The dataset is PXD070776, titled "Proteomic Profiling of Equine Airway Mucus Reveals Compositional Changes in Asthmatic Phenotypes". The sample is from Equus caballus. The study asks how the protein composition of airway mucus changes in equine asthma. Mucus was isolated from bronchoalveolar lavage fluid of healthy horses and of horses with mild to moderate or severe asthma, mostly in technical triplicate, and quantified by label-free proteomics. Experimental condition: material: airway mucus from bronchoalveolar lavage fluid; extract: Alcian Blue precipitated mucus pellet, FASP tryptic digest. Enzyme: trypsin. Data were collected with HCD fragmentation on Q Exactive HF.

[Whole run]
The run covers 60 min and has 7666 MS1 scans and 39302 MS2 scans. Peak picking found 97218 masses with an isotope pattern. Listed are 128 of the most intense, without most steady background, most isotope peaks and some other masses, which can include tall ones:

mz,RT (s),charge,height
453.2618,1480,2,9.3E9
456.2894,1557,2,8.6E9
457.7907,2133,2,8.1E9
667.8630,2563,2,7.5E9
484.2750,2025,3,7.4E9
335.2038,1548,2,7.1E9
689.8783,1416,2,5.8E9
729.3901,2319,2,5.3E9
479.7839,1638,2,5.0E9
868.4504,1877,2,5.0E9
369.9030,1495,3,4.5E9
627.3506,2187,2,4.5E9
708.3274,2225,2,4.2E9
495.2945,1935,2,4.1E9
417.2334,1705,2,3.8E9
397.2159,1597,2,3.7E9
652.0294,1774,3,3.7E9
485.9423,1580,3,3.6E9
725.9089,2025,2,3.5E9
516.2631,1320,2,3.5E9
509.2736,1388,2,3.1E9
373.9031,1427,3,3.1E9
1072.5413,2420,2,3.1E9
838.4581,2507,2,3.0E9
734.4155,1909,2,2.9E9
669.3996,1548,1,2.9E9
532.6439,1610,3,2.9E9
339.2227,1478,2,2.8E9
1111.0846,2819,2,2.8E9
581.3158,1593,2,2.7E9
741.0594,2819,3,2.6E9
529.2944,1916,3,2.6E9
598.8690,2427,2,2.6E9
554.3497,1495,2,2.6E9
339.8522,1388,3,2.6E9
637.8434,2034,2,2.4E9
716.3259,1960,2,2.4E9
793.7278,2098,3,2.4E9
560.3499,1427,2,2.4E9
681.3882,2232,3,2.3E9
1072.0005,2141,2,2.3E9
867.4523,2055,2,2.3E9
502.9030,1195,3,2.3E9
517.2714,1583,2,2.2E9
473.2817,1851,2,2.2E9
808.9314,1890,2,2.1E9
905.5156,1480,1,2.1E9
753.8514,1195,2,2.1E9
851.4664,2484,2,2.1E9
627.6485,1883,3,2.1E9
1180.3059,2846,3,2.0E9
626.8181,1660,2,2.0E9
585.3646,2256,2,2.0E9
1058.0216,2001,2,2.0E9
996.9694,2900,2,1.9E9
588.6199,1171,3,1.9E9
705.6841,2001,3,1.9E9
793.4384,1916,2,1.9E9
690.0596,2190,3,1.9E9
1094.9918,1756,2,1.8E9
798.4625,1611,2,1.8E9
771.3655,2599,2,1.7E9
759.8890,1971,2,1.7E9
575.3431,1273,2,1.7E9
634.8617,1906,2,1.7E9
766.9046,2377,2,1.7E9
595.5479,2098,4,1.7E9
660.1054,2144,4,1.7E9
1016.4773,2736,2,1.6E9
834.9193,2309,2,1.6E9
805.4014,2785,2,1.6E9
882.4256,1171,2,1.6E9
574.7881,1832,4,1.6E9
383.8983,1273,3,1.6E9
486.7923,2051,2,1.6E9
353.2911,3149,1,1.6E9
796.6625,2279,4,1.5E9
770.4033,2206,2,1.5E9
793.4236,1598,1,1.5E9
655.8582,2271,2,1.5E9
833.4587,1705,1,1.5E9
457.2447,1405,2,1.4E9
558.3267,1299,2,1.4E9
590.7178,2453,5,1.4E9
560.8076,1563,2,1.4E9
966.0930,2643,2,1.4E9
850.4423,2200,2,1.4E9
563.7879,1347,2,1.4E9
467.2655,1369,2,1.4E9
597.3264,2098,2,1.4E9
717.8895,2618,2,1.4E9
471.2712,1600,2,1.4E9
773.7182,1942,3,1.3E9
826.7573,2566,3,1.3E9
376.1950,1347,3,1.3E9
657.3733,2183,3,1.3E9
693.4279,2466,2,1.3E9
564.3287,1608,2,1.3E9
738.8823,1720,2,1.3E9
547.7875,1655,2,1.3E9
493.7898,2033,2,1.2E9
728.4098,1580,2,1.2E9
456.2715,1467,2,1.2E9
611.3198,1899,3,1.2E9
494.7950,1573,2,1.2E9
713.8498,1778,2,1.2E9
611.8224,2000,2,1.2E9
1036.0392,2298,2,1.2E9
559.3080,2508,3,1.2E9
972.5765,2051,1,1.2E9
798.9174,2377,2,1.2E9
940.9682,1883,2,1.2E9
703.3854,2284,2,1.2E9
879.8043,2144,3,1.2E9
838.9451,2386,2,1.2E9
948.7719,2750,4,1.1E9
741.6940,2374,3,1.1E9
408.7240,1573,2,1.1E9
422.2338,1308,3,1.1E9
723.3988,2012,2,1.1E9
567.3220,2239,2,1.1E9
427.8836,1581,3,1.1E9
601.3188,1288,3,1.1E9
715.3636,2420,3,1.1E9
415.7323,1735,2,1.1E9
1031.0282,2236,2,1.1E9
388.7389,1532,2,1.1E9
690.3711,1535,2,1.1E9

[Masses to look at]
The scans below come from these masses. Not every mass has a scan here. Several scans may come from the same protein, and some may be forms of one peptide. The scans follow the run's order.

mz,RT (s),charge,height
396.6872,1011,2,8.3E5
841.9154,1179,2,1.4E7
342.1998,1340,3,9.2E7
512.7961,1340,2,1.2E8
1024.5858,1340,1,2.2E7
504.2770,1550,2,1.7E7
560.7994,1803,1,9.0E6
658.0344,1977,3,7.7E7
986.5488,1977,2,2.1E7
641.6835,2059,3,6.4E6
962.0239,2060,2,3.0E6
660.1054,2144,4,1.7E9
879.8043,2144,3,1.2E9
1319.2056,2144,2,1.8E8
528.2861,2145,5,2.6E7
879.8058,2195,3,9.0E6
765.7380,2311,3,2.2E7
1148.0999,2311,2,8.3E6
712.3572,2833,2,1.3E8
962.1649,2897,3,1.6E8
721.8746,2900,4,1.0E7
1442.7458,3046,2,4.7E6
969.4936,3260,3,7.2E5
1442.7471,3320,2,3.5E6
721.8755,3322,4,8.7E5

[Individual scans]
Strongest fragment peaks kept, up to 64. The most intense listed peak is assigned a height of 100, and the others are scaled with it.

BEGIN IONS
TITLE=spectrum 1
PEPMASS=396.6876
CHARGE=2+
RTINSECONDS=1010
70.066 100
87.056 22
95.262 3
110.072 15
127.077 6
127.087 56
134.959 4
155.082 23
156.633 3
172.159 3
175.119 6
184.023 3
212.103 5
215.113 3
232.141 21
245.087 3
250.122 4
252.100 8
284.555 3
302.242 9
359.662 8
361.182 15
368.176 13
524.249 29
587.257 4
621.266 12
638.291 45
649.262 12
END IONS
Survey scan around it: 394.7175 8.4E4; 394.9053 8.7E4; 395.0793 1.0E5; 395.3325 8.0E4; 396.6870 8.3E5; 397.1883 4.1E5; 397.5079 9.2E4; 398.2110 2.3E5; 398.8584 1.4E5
Assignments:
m/z 175.119: y1+
m/z 232.141: y2+
m/z 361.182: y3+
m/z 524.249: y4+
m/z 638.291: y5+
m/z 368.176: y6++
m/z 155.082: b2+
m/z 215.113: y2-NH3+
m/z 621.266: y5-NH3+
m/z 359.662: y6-NH3++
m/z 252.100: b3-NH3+
m/z 127.087: a2+
m/z 212.103: internal PN
m/z 70.066: immonium P
m/z 87.056: immonium N
Candidates, best first: {"GPNYEGR": "99%"}

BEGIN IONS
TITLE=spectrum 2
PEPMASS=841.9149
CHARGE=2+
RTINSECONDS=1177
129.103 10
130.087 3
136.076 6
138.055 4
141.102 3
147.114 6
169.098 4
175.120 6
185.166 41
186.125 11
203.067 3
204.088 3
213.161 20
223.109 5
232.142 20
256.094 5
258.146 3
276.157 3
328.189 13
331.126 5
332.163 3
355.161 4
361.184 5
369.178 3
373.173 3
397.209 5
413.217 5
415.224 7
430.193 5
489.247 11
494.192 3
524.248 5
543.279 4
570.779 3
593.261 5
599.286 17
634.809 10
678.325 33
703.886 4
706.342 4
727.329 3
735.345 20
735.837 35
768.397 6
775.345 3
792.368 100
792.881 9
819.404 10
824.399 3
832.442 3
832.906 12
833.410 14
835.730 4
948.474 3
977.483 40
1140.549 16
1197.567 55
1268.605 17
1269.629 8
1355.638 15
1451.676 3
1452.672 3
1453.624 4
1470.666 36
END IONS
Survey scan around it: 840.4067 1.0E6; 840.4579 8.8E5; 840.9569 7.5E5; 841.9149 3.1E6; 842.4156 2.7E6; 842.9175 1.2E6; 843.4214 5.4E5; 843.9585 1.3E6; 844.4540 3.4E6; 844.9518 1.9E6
Relative to scan 1, the neutral mass is about 890.45 Da heavier. Shared peaks include scan 1's y1+, y2+, y3+ and y4+.
Assignments:
m/z 175.120: y1+
m/z 232.142: y2+
m/z 361.184: y3+
m/z 524.248: y4+
m/z 735.345: y6+
m/z 792.368: y7+
m/z 977.483: y8+
m/z 489.247: y8++
m/z 1140.549: y9+
m/z 570.779: y9++
m/z 1197.567: y10+
m/z 599.286: y10++
m/z 1268.605: y11+
m/z 634.809: y11++
m/z 1355.638: y12+
m/z 678.325: y12++
m/z 1470.666: y13+
m/z 735.837: y13++
m/z 213.161: b2+
m/z 328.189: b3+
m/z 415.224: b4+
m/z 543.279: b6+
m/z 706.342: b7+
m/z 948.474: b9+
m/z 1451.676: b13+
m/z 775.345: y7-NH3+
m/z 727.329: y13-NH3++
m/z 397.209: b4-H2O+
m/z 185.166: a2+
m/z 832.906: p-H2O++
m/z 203.067: internal DS
m/z 331.126: internal DSAG
m/z 136.076: immonium Y
m/z 833.410: p-H2O++ M+1
m/z 1452.672: b13+ M+1
Candidates, best first: {"VIDSAGYK[Carbamidomethyl]GPNYEGR": "75%"}

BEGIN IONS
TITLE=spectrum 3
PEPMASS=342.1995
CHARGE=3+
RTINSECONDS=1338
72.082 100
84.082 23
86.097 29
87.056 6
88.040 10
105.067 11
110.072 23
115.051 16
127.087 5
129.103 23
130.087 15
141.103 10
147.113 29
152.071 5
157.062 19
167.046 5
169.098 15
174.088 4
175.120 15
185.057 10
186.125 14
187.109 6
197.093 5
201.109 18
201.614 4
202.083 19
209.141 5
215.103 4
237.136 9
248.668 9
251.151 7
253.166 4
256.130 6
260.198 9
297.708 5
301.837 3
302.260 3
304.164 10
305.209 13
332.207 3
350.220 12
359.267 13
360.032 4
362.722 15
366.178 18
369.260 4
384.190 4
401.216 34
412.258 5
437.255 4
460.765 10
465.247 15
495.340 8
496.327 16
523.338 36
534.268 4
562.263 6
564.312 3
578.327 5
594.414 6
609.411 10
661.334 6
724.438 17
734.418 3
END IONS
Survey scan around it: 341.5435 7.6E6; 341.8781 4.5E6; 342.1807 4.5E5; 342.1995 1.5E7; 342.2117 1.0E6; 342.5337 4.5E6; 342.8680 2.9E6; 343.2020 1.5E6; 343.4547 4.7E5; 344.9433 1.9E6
Assignments:
m/z 147.113: y1+
m/z 260.198: y2+
m/z 359.267: y3+
m/z 496.327: y4+
m/z 248.668: y4++
m/z 609.411: y5+
m/z 305.209: y5++
m/z 724.438: y6+
m/z 362.722: y6++
m/z 412.258: y7++
m/z 202.083: b2+
m/z 129.103: y1-H2O+
m/z 130.087: y1-NH3+
m/z 460.765: y8-NH3++
m/z 185.057: b2-NH3+
m/z 174.088: a2+
m/z 187.109: internal VD-CO
m/z 209.141: internal HV-CO
m/z 215.103: internal VD
m/z 237.136: internal HV
m/z 251.151: internal LH
m/z 350.220: internal LHV
m/z 366.178: internal DLH
m/z 465.247: internal VDLH
m/z 72.082: immonium V
m/z 84.082: immonium K-NH3
m/z 86.097: immonium L/I
m/z 87.056: immonium N
m/z 88.040: immonium D
m/z 110.072: immonium H
Candidates, best first: {"SNVDLHVLK": "99%"}

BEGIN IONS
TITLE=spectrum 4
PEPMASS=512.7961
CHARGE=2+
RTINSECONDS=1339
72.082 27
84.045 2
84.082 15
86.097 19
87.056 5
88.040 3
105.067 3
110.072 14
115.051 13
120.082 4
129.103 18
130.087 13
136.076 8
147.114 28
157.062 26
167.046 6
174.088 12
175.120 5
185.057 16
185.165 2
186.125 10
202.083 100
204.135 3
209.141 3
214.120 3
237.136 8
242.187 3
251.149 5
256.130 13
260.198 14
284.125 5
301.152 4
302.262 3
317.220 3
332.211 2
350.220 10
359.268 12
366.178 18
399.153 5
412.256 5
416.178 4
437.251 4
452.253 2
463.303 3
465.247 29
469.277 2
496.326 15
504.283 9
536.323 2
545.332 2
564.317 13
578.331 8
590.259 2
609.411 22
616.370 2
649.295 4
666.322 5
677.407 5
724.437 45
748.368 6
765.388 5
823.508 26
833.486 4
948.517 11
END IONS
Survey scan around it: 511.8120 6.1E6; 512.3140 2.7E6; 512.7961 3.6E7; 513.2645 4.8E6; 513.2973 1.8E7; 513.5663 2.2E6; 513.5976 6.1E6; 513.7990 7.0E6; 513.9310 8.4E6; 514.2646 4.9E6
Same neutral mass as scan 3, in a different charge state and at about the same time. Shared peaks include scan 3's b2+, y1+, y2+, y3+, y4+, y5+, y6+ and y7++.
Assignments:
m/z 147.114: y1+
m/z 260.198: y2+
m/z 359.268: y3+
m/z 496.326: y4+
m/z 609.411: y5+
m/z 724.437: y6+
m/z 823.508: y7+
m/z 412.256: y7++
m/z 469.277: y8++
m/z 202.083: b2+
m/z 301.152: b3+
m/z 416.178: b4+
m/z 666.322: b6+
m/z 765.388: b7+
m/z 129.103: y1-H2O+
m/z 130.087: y1-NH3+
m/z 242.187: y2-H2O+
m/z 185.057: b2-NH3+
m/z 284.125: b3-NH3+
m/z 399.153: b4-NH3+
m/z 649.295: b6-NH3+
m/z 748.368: b7-NH3+
m/z 174.088: a2+
m/z 504.283: p-NH3++
m/z 186.125: internal NV-CO
m/z 209.141: internal HV-CO
m/z 214.120: internal NV
m/z 237.136: internal HV
m/z 251.149: internal LH
m/z 350.220: internal LHV
m/z 366.178: internal DLH
m/z 463.303: internal LHVL
m/z 465.247: internal VDLH
m/z 72.082: immonium V
m/z 84.082: immonium K-NH3
m/z 86.097: immonium L/I
m/z 87.056: immonium N
m/z 88.040: immonium D
m/z 110.072: immonium H
Candidates, best first: {"SNVDLHVLK": "99%"}

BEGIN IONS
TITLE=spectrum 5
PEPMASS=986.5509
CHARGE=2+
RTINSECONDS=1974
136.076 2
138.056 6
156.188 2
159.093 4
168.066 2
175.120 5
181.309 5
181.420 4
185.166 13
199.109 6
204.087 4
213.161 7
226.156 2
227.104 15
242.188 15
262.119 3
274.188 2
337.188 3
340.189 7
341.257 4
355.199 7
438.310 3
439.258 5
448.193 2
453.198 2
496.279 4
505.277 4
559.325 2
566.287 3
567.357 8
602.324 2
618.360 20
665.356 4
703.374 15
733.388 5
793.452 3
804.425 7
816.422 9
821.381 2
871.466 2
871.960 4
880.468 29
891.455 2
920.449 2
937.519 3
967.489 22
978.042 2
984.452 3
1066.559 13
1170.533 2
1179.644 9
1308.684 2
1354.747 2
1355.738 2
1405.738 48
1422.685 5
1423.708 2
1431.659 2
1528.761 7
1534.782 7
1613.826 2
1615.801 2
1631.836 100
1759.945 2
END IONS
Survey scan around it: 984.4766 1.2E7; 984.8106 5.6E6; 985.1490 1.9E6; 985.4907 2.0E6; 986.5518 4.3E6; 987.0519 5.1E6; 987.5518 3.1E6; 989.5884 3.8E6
Assignments:
m/z 175.120: y1+
m/z 274.188: y2+
m/z 505.277: y5+
m/z 618.360: y6+
m/z 733.388: y7+
m/z 804.425: y8+
m/z 967.489: y9+
m/z 1066.559: y10+
m/z 1179.644: y11+
m/z 1308.684: y12+
m/z 1405.738: y13+
m/z 703.374: y13++
m/z 1534.782: y14+
m/z 1631.836: y15+
m/z 816.422: y15++
m/z 1759.945: y16+
m/z 880.468: y16++
m/z 213.161: b2+
m/z 341.257: b3+
m/z 438.310: b4+
m/z 567.357: b5+
m/z 793.452: b7+
m/z 1613.826: y15-H2O+
m/z 871.466: y16-H2O++
m/z 871.960: y16-NH3++
m/z 185.166: a2+
m/z 978.042: p-NH3++
m/z 199.109: internal PE-CO
m/z 226.156: internal KP
m/z 227.104: internal PE
m/z 242.188: internal LK
m/z 337.188: internal KPE-H2O
m/z 340.189: internal PEL
m/z 355.199: internal KPE
m/z 439.258: internal PELV
m/z 453.198: internal PEPE
m/z 566.287: internal PEPEL
m/z 602.324: internal PELVY
m/z 665.356: internal PEPELV
m/z 136.076: immonium Y
Candidates, best first: {"VLKPEPELVYADLGSSVR": "99%"}

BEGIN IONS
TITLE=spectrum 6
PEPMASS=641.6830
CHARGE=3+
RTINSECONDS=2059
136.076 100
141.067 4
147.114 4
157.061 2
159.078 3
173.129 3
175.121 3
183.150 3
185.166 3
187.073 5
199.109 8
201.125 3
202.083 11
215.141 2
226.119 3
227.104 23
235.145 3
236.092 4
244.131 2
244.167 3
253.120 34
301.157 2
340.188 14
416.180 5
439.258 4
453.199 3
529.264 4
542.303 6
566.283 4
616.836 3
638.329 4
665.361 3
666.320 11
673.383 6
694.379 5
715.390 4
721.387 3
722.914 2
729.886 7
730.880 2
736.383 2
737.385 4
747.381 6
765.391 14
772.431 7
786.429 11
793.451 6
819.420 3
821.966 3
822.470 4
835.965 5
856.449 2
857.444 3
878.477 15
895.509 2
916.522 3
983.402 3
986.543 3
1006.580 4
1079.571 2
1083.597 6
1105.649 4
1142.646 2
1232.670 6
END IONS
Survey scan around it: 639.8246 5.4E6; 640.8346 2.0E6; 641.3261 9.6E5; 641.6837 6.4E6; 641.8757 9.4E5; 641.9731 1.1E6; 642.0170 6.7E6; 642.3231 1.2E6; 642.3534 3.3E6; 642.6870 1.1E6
Compared with scan 4, the neutral mass is about 898.45 Da heavier. Shared peaks include scan 4's b2+, b4+, b6+ and b7+.
Assignments:
m/z 253.120: y2+
m/z 202.083: b2+
m/z 416.180: b4+
m/z 529.264: b5+
m/z 666.320: b6+
m/z 765.391: b7+
m/z 878.477: b8+
m/z 1006.580: b9+
m/z 1232.670: b11+
m/z 616.836: b11++
m/z 665.361: b12++
m/z 729.886: b13++
m/z 786.429: b14++
m/z 835.965: b15++
m/z 747.381: b7-H2O+
m/z 638.329: a6+
m/z 199.109: internal PE-CO
m/z 227.104: internal PE
m/z 340.188: internal PEL
m/z 439.258: internal PELV
m/z 453.199: internal PEPE
m/z 566.283: internal PEPEL
m/z 136.076: immonium Y
Candidates, best first: {"SNVDLHVLKPEPELVYA": "99%"}

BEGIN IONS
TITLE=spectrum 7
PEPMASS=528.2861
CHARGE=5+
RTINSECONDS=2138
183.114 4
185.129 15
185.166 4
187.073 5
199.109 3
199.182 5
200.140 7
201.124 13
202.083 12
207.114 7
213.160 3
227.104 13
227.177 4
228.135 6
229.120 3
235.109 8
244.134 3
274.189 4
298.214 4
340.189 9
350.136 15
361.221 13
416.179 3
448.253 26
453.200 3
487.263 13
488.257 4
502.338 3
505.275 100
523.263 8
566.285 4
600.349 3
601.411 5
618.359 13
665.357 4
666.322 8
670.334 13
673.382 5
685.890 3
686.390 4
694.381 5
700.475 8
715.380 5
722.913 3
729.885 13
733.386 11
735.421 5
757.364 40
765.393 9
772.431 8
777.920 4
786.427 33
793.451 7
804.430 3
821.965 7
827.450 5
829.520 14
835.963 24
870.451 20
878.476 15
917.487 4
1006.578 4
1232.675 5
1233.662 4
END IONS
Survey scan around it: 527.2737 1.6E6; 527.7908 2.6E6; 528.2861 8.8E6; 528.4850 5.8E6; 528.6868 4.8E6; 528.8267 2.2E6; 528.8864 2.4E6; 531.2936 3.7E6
Compared with scan 5, the neutral mass is about 665.31 Da heavier. The peaks in common include scan 5's y2+, y5+, y6+, y7+ and y8+. Shifted by that mass: scan 5's b2+ to 878.476 (b8+ here), b3+ to 1006.578 (b9+ here), b5+ to 1232.675 (b11+ here).
Assignments:
m/z 274.189: y2+
m/z 361.221: y3+
m/z 448.253: y4+
m/z 505.275: y5+
m/z 618.359: y6+
m/z 733.386: y7+
m/z 804.430: y8+
m/z 202.083: b2+
m/z 416.179: b4+
m/z 666.322: b6+
m/z 765.393: b7+
m/z 878.476: b8+
m/z 1006.578: b9+
m/z 1232.675: b11+
m/z 729.885: b13++
m/z 786.427: b14++
m/z 835.963: b15++
m/z 917.487: b16++
m/z 487.263: y5-H2O+
m/z 244.134: y5-H2O++
m/z 600.349: y6-H2O+
m/z 715.380: y7-H2O+
m/z 777.920: b14-NH3++
m/z 827.450: b15-NH3++
m/z 185.166: internal VL-CO
m/z 187.073: internal AD
m/z 199.109: internal PE-CO
m/z 201.124: internal DL-CO
m/z 207.114: internal YA-CO
m/z 213.160: internal VL
m/z 227.104: internal PE
m/z 229.120: internal DL
m/z 235.109: internal YA
m/z 340.189: internal PEL
m/z 350.136: internal YAD
m/z 453.200: internal PEPE
m/z 566.285: internal PEPEL
m/z 665.357: internal PEPELV
Candidates, best first: {"SNVDLHVLKPEPELVYADLGSSVR": "99%"}

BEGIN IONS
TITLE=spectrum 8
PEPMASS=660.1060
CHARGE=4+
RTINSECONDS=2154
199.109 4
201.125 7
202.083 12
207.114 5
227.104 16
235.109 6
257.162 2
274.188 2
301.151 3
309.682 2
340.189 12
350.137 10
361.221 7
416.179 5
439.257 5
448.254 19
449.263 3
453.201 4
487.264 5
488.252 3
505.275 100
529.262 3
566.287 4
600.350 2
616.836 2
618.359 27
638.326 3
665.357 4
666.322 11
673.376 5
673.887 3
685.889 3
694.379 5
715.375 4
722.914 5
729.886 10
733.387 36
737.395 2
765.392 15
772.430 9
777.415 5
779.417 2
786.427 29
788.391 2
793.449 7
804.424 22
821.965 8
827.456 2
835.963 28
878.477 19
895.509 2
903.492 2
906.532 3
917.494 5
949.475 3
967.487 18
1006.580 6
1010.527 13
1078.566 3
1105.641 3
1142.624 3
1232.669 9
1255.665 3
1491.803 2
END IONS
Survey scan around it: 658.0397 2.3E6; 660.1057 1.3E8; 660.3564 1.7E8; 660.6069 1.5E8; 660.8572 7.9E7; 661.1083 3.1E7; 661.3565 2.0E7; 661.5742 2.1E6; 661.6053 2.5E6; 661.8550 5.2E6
The same neutral mass as scan 7, in a different charge state and at about the same time. Recurring here: that scan's b16++, y2+, y3+, y4+, y5+, y6+, y7+ and y8+.
Assignments:
m/z 274.188: y2+
m/z 361.221: y3+
m/z 448.254: y4+
m/z 505.275: y5+
m/z 618.359: y6+
m/z 309.682: y6++
m/z 733.387: y7+
m/z 804.424: y8+
m/z 967.487: y9+
m/z 202.083: b2+
m/z 301.151: b3+
m/z 416.179: b4+
m/z 529.262: b5+
m/z 666.322: b6+
m/z 765.392: b7+
m/z 878.477: b8+
m/z 1006.580: b9+
m/z 1232.669: b11+
m/z 616.836: b11++
m/z 729.886: b13++
m/z 786.427: b14++
m/z 835.963: b15++
m/z 917.494: b16++
m/z 1010.527: b18++
m/z 257.162: y2-NH3+
m/z 487.264: y5-H2O+
m/z 488.252: y5-NH3+
m/z 600.350: y6-H2O+
m/z 715.375: y7-H2O+
m/z 949.475: y9-H2O+
m/z 827.456: b15-NH3++
m/z 638.326: a6+
m/z 737.395: a7+
m/z 199.109: internal PE-CO
m/z 207.114: internal YA-CO
m/z 227.104: internal PE
m/z 235.109: internal YA
m/z 340.189: internal PEL
m/z 350.137: internal YAD
m/z 439.257: internal PELV
m/z 453.201: internal PEPE
m/z 566.287: internal PEPEL
m/z 665.357: internal PEPELV
Candidates, best first: {"SNVDLHVLKPEPELVYADLGSSVR": "99%"}

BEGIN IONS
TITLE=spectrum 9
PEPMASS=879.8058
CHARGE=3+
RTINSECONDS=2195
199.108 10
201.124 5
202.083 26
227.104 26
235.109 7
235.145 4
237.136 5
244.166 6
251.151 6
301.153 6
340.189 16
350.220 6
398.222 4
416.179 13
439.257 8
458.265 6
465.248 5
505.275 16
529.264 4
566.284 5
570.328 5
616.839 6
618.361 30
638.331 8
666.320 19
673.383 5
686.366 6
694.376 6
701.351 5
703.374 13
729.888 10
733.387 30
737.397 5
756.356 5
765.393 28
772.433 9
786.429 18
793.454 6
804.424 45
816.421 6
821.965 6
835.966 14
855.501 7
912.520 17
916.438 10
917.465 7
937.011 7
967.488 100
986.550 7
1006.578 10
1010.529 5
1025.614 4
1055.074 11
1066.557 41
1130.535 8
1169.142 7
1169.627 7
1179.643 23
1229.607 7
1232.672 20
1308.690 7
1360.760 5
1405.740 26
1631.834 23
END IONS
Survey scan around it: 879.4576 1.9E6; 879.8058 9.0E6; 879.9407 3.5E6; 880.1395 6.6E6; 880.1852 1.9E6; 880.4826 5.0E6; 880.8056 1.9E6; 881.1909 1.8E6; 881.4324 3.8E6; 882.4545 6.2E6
The same neutral mass as scan 8, in a different charge state. Shared peaks include that scan's b14++, b15++, b18++, y5+, y6+, y7+, y8+ and y9+.
Assignments:
m/z 505.275: y5+
m/z 618.361: y6+
m/z 733.387: y7+
m/z 804.424: y8+
m/z 967.488: y9+
m/z 1066.557: y10+
m/z 1179.643: y11+
m/z 1308.690: y12+
m/z 1405.740: y13+
m/z 703.374: y13++
m/z 1631.834: y15+
m/z 816.421: y15++
m/z 937.011: y17++
m/z 986.550: y18++
m/z 1055.074: y19++
m/z 1169.142: y21++
m/z 202.083: b2+
m/z 301.153: b3+
m/z 416.179: b4+
m/z 529.264: b5+
m/z 666.320: b6+
m/z 765.393: b7+
m/z 1006.578: b9+
m/z 1232.672: b11+
m/z 616.839: b11++
m/z 729.888: b13++
m/z 786.429: b14++
m/z 835.966: b15++
m/z 1010.529: b18++
m/z 638.331: a6+
m/z 737.397: a7+
m/z 199.108: internal PE-CO
m/z 227.104: internal PE
m/z 235.109: internal YA
m/z 237.136: internal HV
m/z 251.151: internal LH
m/z 340.189: internal PEL
m/z 350.220: internal LHV
m/z 439.257: internal PELV
m/z 465.248: internal VDLH
m/z 566.284: internal PEPEL
Candidates, best first: {"SNVDLHVLKPEPELVYADLGSSVR": "99%"}

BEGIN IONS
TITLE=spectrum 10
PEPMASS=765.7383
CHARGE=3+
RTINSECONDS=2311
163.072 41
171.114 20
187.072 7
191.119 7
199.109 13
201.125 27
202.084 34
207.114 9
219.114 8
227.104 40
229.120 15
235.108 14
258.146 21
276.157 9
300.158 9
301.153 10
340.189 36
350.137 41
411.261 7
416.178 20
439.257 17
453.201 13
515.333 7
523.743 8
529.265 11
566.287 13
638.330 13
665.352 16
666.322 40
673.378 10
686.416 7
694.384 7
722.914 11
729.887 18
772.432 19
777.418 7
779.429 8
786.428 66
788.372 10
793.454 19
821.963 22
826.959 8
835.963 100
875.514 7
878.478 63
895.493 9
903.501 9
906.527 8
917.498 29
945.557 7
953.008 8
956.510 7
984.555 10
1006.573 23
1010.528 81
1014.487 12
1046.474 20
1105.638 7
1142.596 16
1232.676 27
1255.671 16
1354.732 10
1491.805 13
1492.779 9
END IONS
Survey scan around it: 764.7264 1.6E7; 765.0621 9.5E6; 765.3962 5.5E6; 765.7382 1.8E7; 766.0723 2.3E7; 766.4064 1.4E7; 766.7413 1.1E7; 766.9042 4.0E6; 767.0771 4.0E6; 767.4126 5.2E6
Relative to scan 7, the neutral mass is about 342.20 Da lighter. Shared peaks include scan 7's b6+, b8+, b9+, b11+, b13++, b14++, b15++ and b16++. Moved by the same mass: that scan's y5+ to 163.072 (y2+ here), y6+ to 276.157 (y3+ here).
Assignments:
m/z 163.072: y2+
m/z 276.157: y3+
m/z 202.084: b2+
m/z 301.153: b3+
m/z 416.178: b4+
m/z 529.265: b5+
m/z 666.322: b6+
m/z 878.478: b8+
m/z 1006.573: b9+
m/z 1232.676: b11+
m/z 729.887: b13++
m/z 786.428: b14++
m/z 835.963: b15++
m/z 917.498: b16++
m/z 953.008: b17++
m/z 1010.528: b18++
m/z 258.146: y3-H2O+
m/z 777.418: b14-H2O++
m/z 826.959: b15-H2O++
m/z 638.330: a6+
m/z 171.114: internal LG
m/z 187.072: internal AD
m/z 199.109: internal PE-CO
m/z 201.125: internal DL-CO
m/z 207.114: internal YA-CO
m/z 227.104: internal PE
m/z 229.120: internal DL
m/z 235.108: internal YA
m/z 300.158: internal ADL
m/z 340.189: internal PEL
m/z 350.137: internal YAD
m/z 439.257: internal PELV
m/z 453.201: internal PEPE
m/z 566.287: internal PEPEL
m/z 665.352: internal PEPELV
Candidates, best first: {"SNVDLHVLKPEPELVYADLGS": "99%"}

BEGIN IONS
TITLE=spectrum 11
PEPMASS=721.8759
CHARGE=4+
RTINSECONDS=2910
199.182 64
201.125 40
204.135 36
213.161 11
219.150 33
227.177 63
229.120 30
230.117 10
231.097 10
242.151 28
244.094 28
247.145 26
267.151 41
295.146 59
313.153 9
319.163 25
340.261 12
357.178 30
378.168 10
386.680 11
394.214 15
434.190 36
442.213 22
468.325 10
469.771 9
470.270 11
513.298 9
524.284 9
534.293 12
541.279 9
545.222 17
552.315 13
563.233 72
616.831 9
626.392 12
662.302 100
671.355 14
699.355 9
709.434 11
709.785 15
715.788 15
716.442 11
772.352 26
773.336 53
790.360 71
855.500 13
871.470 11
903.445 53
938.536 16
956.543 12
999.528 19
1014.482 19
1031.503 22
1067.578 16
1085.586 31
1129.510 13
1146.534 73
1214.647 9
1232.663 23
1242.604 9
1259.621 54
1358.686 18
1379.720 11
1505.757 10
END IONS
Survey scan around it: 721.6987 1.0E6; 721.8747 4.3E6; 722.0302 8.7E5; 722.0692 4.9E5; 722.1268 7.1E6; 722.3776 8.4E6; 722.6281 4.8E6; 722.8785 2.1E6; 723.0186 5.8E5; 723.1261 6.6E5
Assignments:
m/z 204.135: y2+
m/z 319.163: y3+
m/z 434.190: y4+
m/z 563.233: y5+
m/z 662.302: y6+
m/z 790.360: y7+
m/z 903.445: y8+
m/z 1031.503: y9+
m/z 1146.534: y10+
m/z 1259.621: y11+
m/z 1358.686: y12+
m/z 1505.757: y13+
m/z 227.177: b2+
m/z 340.261: b3+
m/z 468.325: b4+
m/z 626.392: b6+
m/z 855.500: b8+
m/z 956.543: b9+
m/z 1085.586: b10+
m/z 1232.663: b11+
m/z 1379.720: b12+
m/z 545.222: y5-H2O+
m/z 772.352: y7-H2O+
m/z 773.336: y7-NH3+
m/z 386.680: y7-H2O++
m/z 1014.482: y9-NH3+
m/z 1129.510: y10-NH3+
m/z 1242.604: y11-NH3+
m/z 709.434: b7-H2O+
m/z 938.536: b9-H2O+
m/z 1067.578: b10-H2O+
m/z 1214.647: b11-H2O+
m/z 199.182: a2+
m/z 201.125: internal ID-CO
m/z 213.161: internal VI
m/z 219.150: internal FV-CO
m/z 229.120: internal ID
m/z 230.117: internal TQ
m/z 231.097: internal TE
m/z 242.151: internal IQ
m/z 244.094: internal DQ
m/z 247.145: internal FV
m/z 267.151: internal FF-CO
m/z 295.146: internal FF
m/z 357.178: internal IDQ
m/z 378.168: internal TEF
m/z 394.214: internal FFV
m/z 442.213: internal FFF
Candidates, best first: {"LIIQGTTQTEFFFVIDQLQVEDDGK": "99%"}

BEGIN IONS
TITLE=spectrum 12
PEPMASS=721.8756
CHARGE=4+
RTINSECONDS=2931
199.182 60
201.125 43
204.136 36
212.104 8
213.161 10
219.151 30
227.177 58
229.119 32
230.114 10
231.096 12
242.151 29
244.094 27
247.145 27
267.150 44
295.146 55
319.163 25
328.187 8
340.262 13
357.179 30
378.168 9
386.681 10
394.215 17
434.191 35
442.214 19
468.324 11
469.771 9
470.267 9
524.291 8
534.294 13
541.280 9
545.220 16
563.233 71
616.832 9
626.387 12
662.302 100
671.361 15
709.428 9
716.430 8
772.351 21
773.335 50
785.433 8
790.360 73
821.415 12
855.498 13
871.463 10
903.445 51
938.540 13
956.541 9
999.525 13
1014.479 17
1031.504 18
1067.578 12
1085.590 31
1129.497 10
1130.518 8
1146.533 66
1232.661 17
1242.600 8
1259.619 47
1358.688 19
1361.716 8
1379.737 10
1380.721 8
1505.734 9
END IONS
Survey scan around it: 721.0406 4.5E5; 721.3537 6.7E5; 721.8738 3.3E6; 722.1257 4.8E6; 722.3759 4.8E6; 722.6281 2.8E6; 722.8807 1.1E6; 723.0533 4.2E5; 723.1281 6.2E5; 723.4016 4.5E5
Same precursor as scan 11 and at about the same time. Shared peaks include that scan's y5+, y6+, y7+, y8+, y9+, y10+, y11+ and y12+.
Assignments:
m/z 204.136: y2+
m/z 319.163: y3+
m/z 434.191: y4+
m/z 563.233: y5+
m/z 662.302: y6+
m/z 790.360: y7+
m/z 903.445: y8+
m/z 1031.504: y9+
m/z 1146.533: y10+
m/z 1259.619: y11+
m/z 1358.688: y12+
m/z 227.177: b2+
m/z 340.262: b3+
m/z 468.324: b4+
m/z 626.387: b6+
m/z 855.498: b8+
m/z 956.541: b9+
m/z 1085.590: b10+
m/z 1232.661: b11+
m/z 1379.737: b12+
m/z 545.220: y5-H2O+
m/z 772.351: y7-H2O+
m/z 773.335: y7-NH3+
m/z 386.681: y7-H2O++
m/z 1014.479: y9-NH3+
m/z 1129.497: y10-NH3+
m/z 1242.600: y11-NH3+
m/z 709.428: b7-H2O+
m/z 938.540: b9-H2O+
m/z 1067.578: b10-H2O+
m/z 1361.716: b12-H2O+
m/z 199.182: a2+
m/z 201.125: internal ID-CO
m/z 212.104: internal TQ-H2O
m/z 213.161: internal VI
m/z 219.151: internal FV-CO
m/z 229.119: internal ID
m/z 230.114: internal TQ
m/z 242.151: internal IQ
m/z 244.094: internal DQ
m/z 247.145: internal FV
m/z 267.150: internal FF-CO
m/z 295.146: internal FF
m/z 328.187: internal VID
m/z 357.179: internal IDQ
m/z 378.168: internal TEF
m/z 394.215: internal FFV
m/z 442.214: internal FFF
m/z 470.267: internal IDQL
m/z 541.280: internal FFFV
Candidates, best first: {"LIIQGTTQTEFFFVIDQLQVEDDGK": "99%"}

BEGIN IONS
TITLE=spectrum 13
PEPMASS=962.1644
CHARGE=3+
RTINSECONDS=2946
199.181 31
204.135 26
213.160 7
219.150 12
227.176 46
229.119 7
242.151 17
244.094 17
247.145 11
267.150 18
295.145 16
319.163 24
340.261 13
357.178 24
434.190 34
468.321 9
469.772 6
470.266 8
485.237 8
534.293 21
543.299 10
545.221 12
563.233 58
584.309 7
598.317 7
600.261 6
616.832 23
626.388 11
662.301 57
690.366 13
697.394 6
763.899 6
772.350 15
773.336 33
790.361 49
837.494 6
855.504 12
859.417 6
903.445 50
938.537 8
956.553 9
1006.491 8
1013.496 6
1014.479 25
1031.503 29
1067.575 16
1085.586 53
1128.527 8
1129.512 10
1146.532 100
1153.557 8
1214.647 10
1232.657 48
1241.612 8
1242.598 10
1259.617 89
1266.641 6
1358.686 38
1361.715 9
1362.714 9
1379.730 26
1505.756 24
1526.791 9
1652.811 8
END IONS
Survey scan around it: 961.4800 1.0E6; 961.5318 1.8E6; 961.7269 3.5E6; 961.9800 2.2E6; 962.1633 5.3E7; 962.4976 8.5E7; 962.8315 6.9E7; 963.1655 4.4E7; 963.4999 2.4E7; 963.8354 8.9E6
The same neutral mass as scan 12, in a different charge state and at about the same time. Shared peaks include scan 12's y5+, y6+, y7+, y8+, y9+, y10+, y11+ and y12+.
Assignments:
m/z 204.135: y2+
m/z 319.163: y3+
m/z 434.190: y4+
m/z 563.233: y5+
m/z 662.301: y6+
m/z 790.361: y7+
m/z 903.445: y8+
m/z 1031.503: y9+
m/z 1146.532: y10+
m/z 1259.617: y11+
m/z 1358.686: y12+
m/z 1505.756: y13+
m/z 1652.811: y14+
m/z 227.176: b2+
m/z 340.261: b3+
m/z 468.321: b4+
m/z 626.388: b6+
m/z 855.504: b8+
m/z 956.553: b9+
m/z 1085.586: b10+
m/z 1232.657: b11+
m/z 1379.730: b12+
m/z 1526.791: b13+
m/z 545.221: y5-H2O+
m/z 772.350: y7-H2O+
m/z 773.336: y7-NH3+
m/z 1013.496: y9-H2O+
m/z 1014.479: y9-NH3+
m/z 1128.527: y10-H2O+
m/z 1129.512: y10-NH3+
m/z 1241.612: y11-H2O+
m/z 1242.598: y11-NH3+
m/z 1006.491: y17-H2O++
m/z 837.494: b8-H2O+
m/z 938.537: b9-H2O+
m/z 1067.575: b10-H2O+
m/z 1214.647: b11-H2O+
m/z 1361.715: b12-H2O+
m/z 199.181: a2+
m/z 213.160: internal VI
m/z 219.150: internal FV-CO
m/z 229.119: internal ID
m/z 242.151: internal IQ
m/z 244.094: internal DQ
m/z 247.145: internal FV
m/z 267.150: internal FF-CO
m/z 295.145: internal FF
m/z 357.178: internal IDQ
m/z 470.266: internal IDQL
m/z 485.237: internal DQLQ
m/z 1362.714: b12-H2O+ M+1
Candidates, best first: {"LIIQGTTQTEFFFVIDQLQVEDDGK": "99%"}

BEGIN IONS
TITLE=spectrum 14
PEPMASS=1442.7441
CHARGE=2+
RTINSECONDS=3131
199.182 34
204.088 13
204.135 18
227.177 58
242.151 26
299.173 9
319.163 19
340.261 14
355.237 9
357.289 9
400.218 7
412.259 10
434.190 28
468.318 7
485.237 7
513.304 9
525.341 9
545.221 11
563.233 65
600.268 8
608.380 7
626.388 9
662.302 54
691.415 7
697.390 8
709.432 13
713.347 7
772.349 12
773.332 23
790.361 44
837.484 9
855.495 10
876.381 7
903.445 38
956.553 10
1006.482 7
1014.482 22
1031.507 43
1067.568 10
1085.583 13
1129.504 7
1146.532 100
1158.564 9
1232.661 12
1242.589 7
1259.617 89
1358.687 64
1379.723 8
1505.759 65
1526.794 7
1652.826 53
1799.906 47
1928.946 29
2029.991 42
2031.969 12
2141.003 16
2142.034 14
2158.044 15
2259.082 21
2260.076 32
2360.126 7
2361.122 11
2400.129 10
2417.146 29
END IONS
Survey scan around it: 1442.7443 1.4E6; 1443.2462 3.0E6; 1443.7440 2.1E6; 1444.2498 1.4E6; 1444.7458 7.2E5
The same neutral mass as scan 12, at another charge, but 3 min later. The peaks in common include that scan's y5+, y6+, y7+, y8+, y9+, y10+, y11+ and y12+.
Assignments:
m/z 204.135: y2+
m/z 319.163: y3+
m/z 434.190: y4+
m/z 563.233: y5+
m/z 662.302: y6+
m/z 790.361: y7+
m/z 903.445: y8+
m/z 1031.507: y9+
m/z 1146.532: y10+
m/z 1259.617: y11+
m/z 1358.687: y12+
m/z 1505.759: y13+
m/z 1652.826: y14+
m/z 1799.906: y15+
m/z 1928.946: y16+
m/z 2029.991: y17+
m/z 2158.044: y18+
m/z 2259.082: y19+
m/z 2360.126: y20+
m/z 2417.146: y21+
m/z 227.177: b2+
m/z 340.261: b3+
m/z 468.318: b4+
m/z 525.341: b5+
m/z 626.388: b6+
m/z 855.495: b8+
m/z 956.553: b9+
m/z 1085.583: b10+
m/z 1232.661: b11+
m/z 1379.723: b12+
m/z 1526.794: b13+
m/z 545.221: y5-H2O+
m/z 772.349: y7-H2O+
m/z 773.332: y7-NH3+
m/z 1014.482: y9-NH3+
m/z 1129.504: y10-NH3+
m/z 1242.589: y11-NH3+
m/z 1006.482: y17-H2O++
m/z 2141.003: y18-NH3+
m/z 2400.129: y21-NH3+
m/z 608.380: b6-H2O+
m/z 709.432: b7-H2O+
m/z 837.484: b8-H2O+
m/z 1067.568: b10-H2O+
m/z 199.182: a2+
m/z 242.151: internal IQ
m/z 299.173: internal IQG
m/z 355.237: internal IIQ
m/z 400.218: internal IQGT
m/z 412.259: internal IIQG
m/z 485.237: internal DQLQ
m/z 2260.076: y19+ M+1
m/z 2361.122: y20+ M+1
Candidates, best first: {"LIIQGTTQTEFFFVIDQLQVEDDGK": "99%"}

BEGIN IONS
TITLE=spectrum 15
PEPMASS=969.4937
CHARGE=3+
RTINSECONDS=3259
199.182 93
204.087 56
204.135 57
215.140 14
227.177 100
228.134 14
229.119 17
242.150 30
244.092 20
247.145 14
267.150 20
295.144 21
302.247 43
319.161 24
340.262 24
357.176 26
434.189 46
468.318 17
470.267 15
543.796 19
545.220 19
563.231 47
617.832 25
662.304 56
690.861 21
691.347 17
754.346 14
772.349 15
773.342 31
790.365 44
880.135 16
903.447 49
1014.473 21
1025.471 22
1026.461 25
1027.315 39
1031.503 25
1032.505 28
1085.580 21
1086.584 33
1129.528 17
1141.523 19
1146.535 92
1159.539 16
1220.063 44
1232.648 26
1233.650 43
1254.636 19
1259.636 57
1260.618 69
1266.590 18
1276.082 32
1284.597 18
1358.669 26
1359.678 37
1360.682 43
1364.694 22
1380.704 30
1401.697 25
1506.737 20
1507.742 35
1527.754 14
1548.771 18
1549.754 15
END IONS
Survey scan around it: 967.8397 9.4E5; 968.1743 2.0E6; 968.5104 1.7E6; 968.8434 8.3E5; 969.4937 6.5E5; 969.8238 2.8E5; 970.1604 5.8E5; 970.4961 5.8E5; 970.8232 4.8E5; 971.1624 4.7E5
Against scan 11, this peptide measures about 21.98 Da heavier. Shared peaks include scan 11's y5+, y6+, y7+, y8+, y9+, y10+, y11+ and y12+. Moved by the same mass: that scan's b11+ to 1254.636, b12+ to 1401.697.
Assignments:
m/z 204.135: y2+
m/z 319.161: y3+
m/z 434.189: y4+
m/z 563.231: y5+
m/z 662.304: y6+
m/z 790.365: y7+
m/z 903.447: y8+
m/z 1031.503: y9+
m/z 1146.535: y10+
m/z 1259.636: y11+
m/z 1358.669: y12+
m/z 1220.063: y21++
m/z 227.177: b2+
m/z 340.262: b3+
m/z 468.318: b4+
m/z 1254.636: b11+
m/z 1401.697: b12+
m/z 1548.771: b13+
m/z 545.220: y5-H2O+
m/z 772.349: y7-H2O+
m/z 773.342: y7-NH3+
m/z 1014.473: y9-NH3+
m/z 199.182: a2+
m/z 228.134: internal QV
m/z 229.119: internal ID
m/z 242.150: internal IQ
m/z 244.092: internal DQ
m/z 247.145: internal FV
m/z 267.150: internal FF-CO
m/z 295.144: internal FF
m/z 357.176: internal IDQ
m/z 1032.505: y9+ M+1
m/z 1359.678: y12+ M+1
m/z 1360.682: y12+ M+2
Candidates, best first: {"LIIQGTTQTEFFFVIDQLQVEDDGK with a sodium ion in place of a proton (+21.982 Da) (unlocalised)": "90%"}

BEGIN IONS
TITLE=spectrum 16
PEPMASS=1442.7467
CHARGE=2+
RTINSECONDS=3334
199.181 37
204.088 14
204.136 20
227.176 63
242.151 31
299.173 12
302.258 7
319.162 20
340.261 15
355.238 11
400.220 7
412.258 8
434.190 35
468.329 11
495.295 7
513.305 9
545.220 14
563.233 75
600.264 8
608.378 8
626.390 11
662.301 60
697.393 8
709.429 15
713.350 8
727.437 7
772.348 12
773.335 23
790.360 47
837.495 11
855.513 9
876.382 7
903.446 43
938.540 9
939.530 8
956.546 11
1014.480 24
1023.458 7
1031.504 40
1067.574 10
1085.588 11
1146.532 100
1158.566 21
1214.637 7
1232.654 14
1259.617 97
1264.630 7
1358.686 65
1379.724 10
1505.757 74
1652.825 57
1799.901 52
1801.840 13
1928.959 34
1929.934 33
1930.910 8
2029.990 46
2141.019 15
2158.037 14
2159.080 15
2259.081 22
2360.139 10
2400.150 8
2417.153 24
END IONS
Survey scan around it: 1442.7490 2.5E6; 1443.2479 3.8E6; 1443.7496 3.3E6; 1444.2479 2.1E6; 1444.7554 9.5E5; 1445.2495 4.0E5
The same neutral mass as scan 11, at another charge, but 7 min later. The peaks in common include scan 11's y6+, y7+, y8+, y9+, y10+, y11+, y12+ and y13+.
Assignments:
m/z 204.136: y2+
m/z 319.162: y3+
m/z 434.190: y4+
m/z 563.233: y5+
m/z 662.301: y6+
m/z 790.360: y7+
m/z 903.446: y8+
m/z 1031.504: y9+
m/z 1146.532: y10+
m/z 1259.617: y11+
m/z 1358.686: y12+
m/z 1505.757: y13+
m/z 1652.825: y14+
m/z 1799.901: y15+
m/z 2029.990: y17+
m/z 2158.037: y18+
m/z 2259.081: y19+
m/z 2360.139: y20+
m/z 2417.153: y21+
m/z 227.176: b2+
m/z 340.261: b3+
m/z 626.390: b6+
m/z 727.437: b7+
m/z 956.546: b9+
m/z 1085.588: b10+
m/z 1232.654: b11+
m/z 1379.724: b12+
m/z 545.220: y5-H2O+
m/z 772.348: y7-H2O+
m/z 773.335: y7-NH3+
m/z 1014.480: y9-NH3+
m/z 2141.019: y18-NH3+
m/z 2400.150: y21-NH3+
m/z 608.378: b6-H2O+
m/z 709.429: b7-H2O+
m/z 938.540: b9-H2O+
m/z 1067.574: b10-H2O+
m/z 1214.637: b11-H2O+
m/z 199.181: a2+
m/z 242.151: internal IQ
m/z 299.173: internal IQG
m/z 355.238: internal IIQ
m/z 400.220: internal IQGT
m/z 412.258: internal IIQG
Candidates, best first: {"LIIQGTTQTEFFFVIDQLQVEDDGK": "99%"}

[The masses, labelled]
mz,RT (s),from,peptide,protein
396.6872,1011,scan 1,GPNYEGR,PIGR
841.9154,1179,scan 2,VIDSAGYK[Carbamidomethyl]GPNYEGR (uncertain),"PIGR, if the peptide is right"
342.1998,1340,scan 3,SNVDLHVLK,PIGR
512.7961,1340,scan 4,SNVDLHVLK,PIGR
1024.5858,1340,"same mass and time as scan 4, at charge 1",SNVDLHVLK,PIGR
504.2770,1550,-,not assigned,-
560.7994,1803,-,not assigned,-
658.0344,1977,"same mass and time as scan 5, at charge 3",VLKPEPELVYADLGSSVR,PIGR
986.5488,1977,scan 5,VLKPEPELVYADLGSSVR,PIGR
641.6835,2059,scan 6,SNVDLHVLKPEPELVYA,PIGR
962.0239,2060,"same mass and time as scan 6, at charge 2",SNVDLHVLKPEPELVYA,PIGR
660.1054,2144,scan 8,SNVDLHVLKPEPELVYADLGSSVR,PIGR
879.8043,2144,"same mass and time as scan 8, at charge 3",SNVDLHVLKPEPELVYADLGSSVR,PIGR
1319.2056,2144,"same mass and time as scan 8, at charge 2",SNVDLHVLKPEPELVYADLGSSVR,PIGR
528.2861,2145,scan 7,SNVDLHVLKPEPELVYADLGSSVR,PIGR
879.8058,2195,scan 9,SNVDLHVLKPEPELVYADLGSSVR,PIGR
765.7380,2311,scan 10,SNVDLHVLKPEPELVYADLGS,PIGR
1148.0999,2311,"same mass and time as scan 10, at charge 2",SNVDLHVLKPEPELVYADLGS,PIGR
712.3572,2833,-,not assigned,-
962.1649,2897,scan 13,LIIQGTTQTEFFFVIDQLQVEDDGK,PIGR
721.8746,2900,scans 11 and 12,LIIQGTTQTEFFFVIDQLQVEDDGK,PIGR
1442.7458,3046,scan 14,LIIQGTTQTEFFFVIDQLQVEDDGK,PIGR
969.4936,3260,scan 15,LIIQGTTQTEFFFVIDQLQVEDDGK with a sodium ion in place of a proton (+21.982 Da) (unlocalised),PIGR
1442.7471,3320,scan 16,LIIQGTTQTEFFFVIDQLQVEDDGK,PIGR
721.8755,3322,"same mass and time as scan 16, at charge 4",LIIQGTTQTEFFFVIDQLQVEDDGK,PIGR

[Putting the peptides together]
- Scans 1, 3, 4, 5, 6, 7, 8, 9, 10, 11, 12, 13, 14, 15 and 16: 7 peptides of Polymeric immunoglobulin receptor (PIGR, A0A9L0T780). These scans cover residues 285-291, 294-318 and 332-355 of its 862 residues. Scan 2 may belong here too.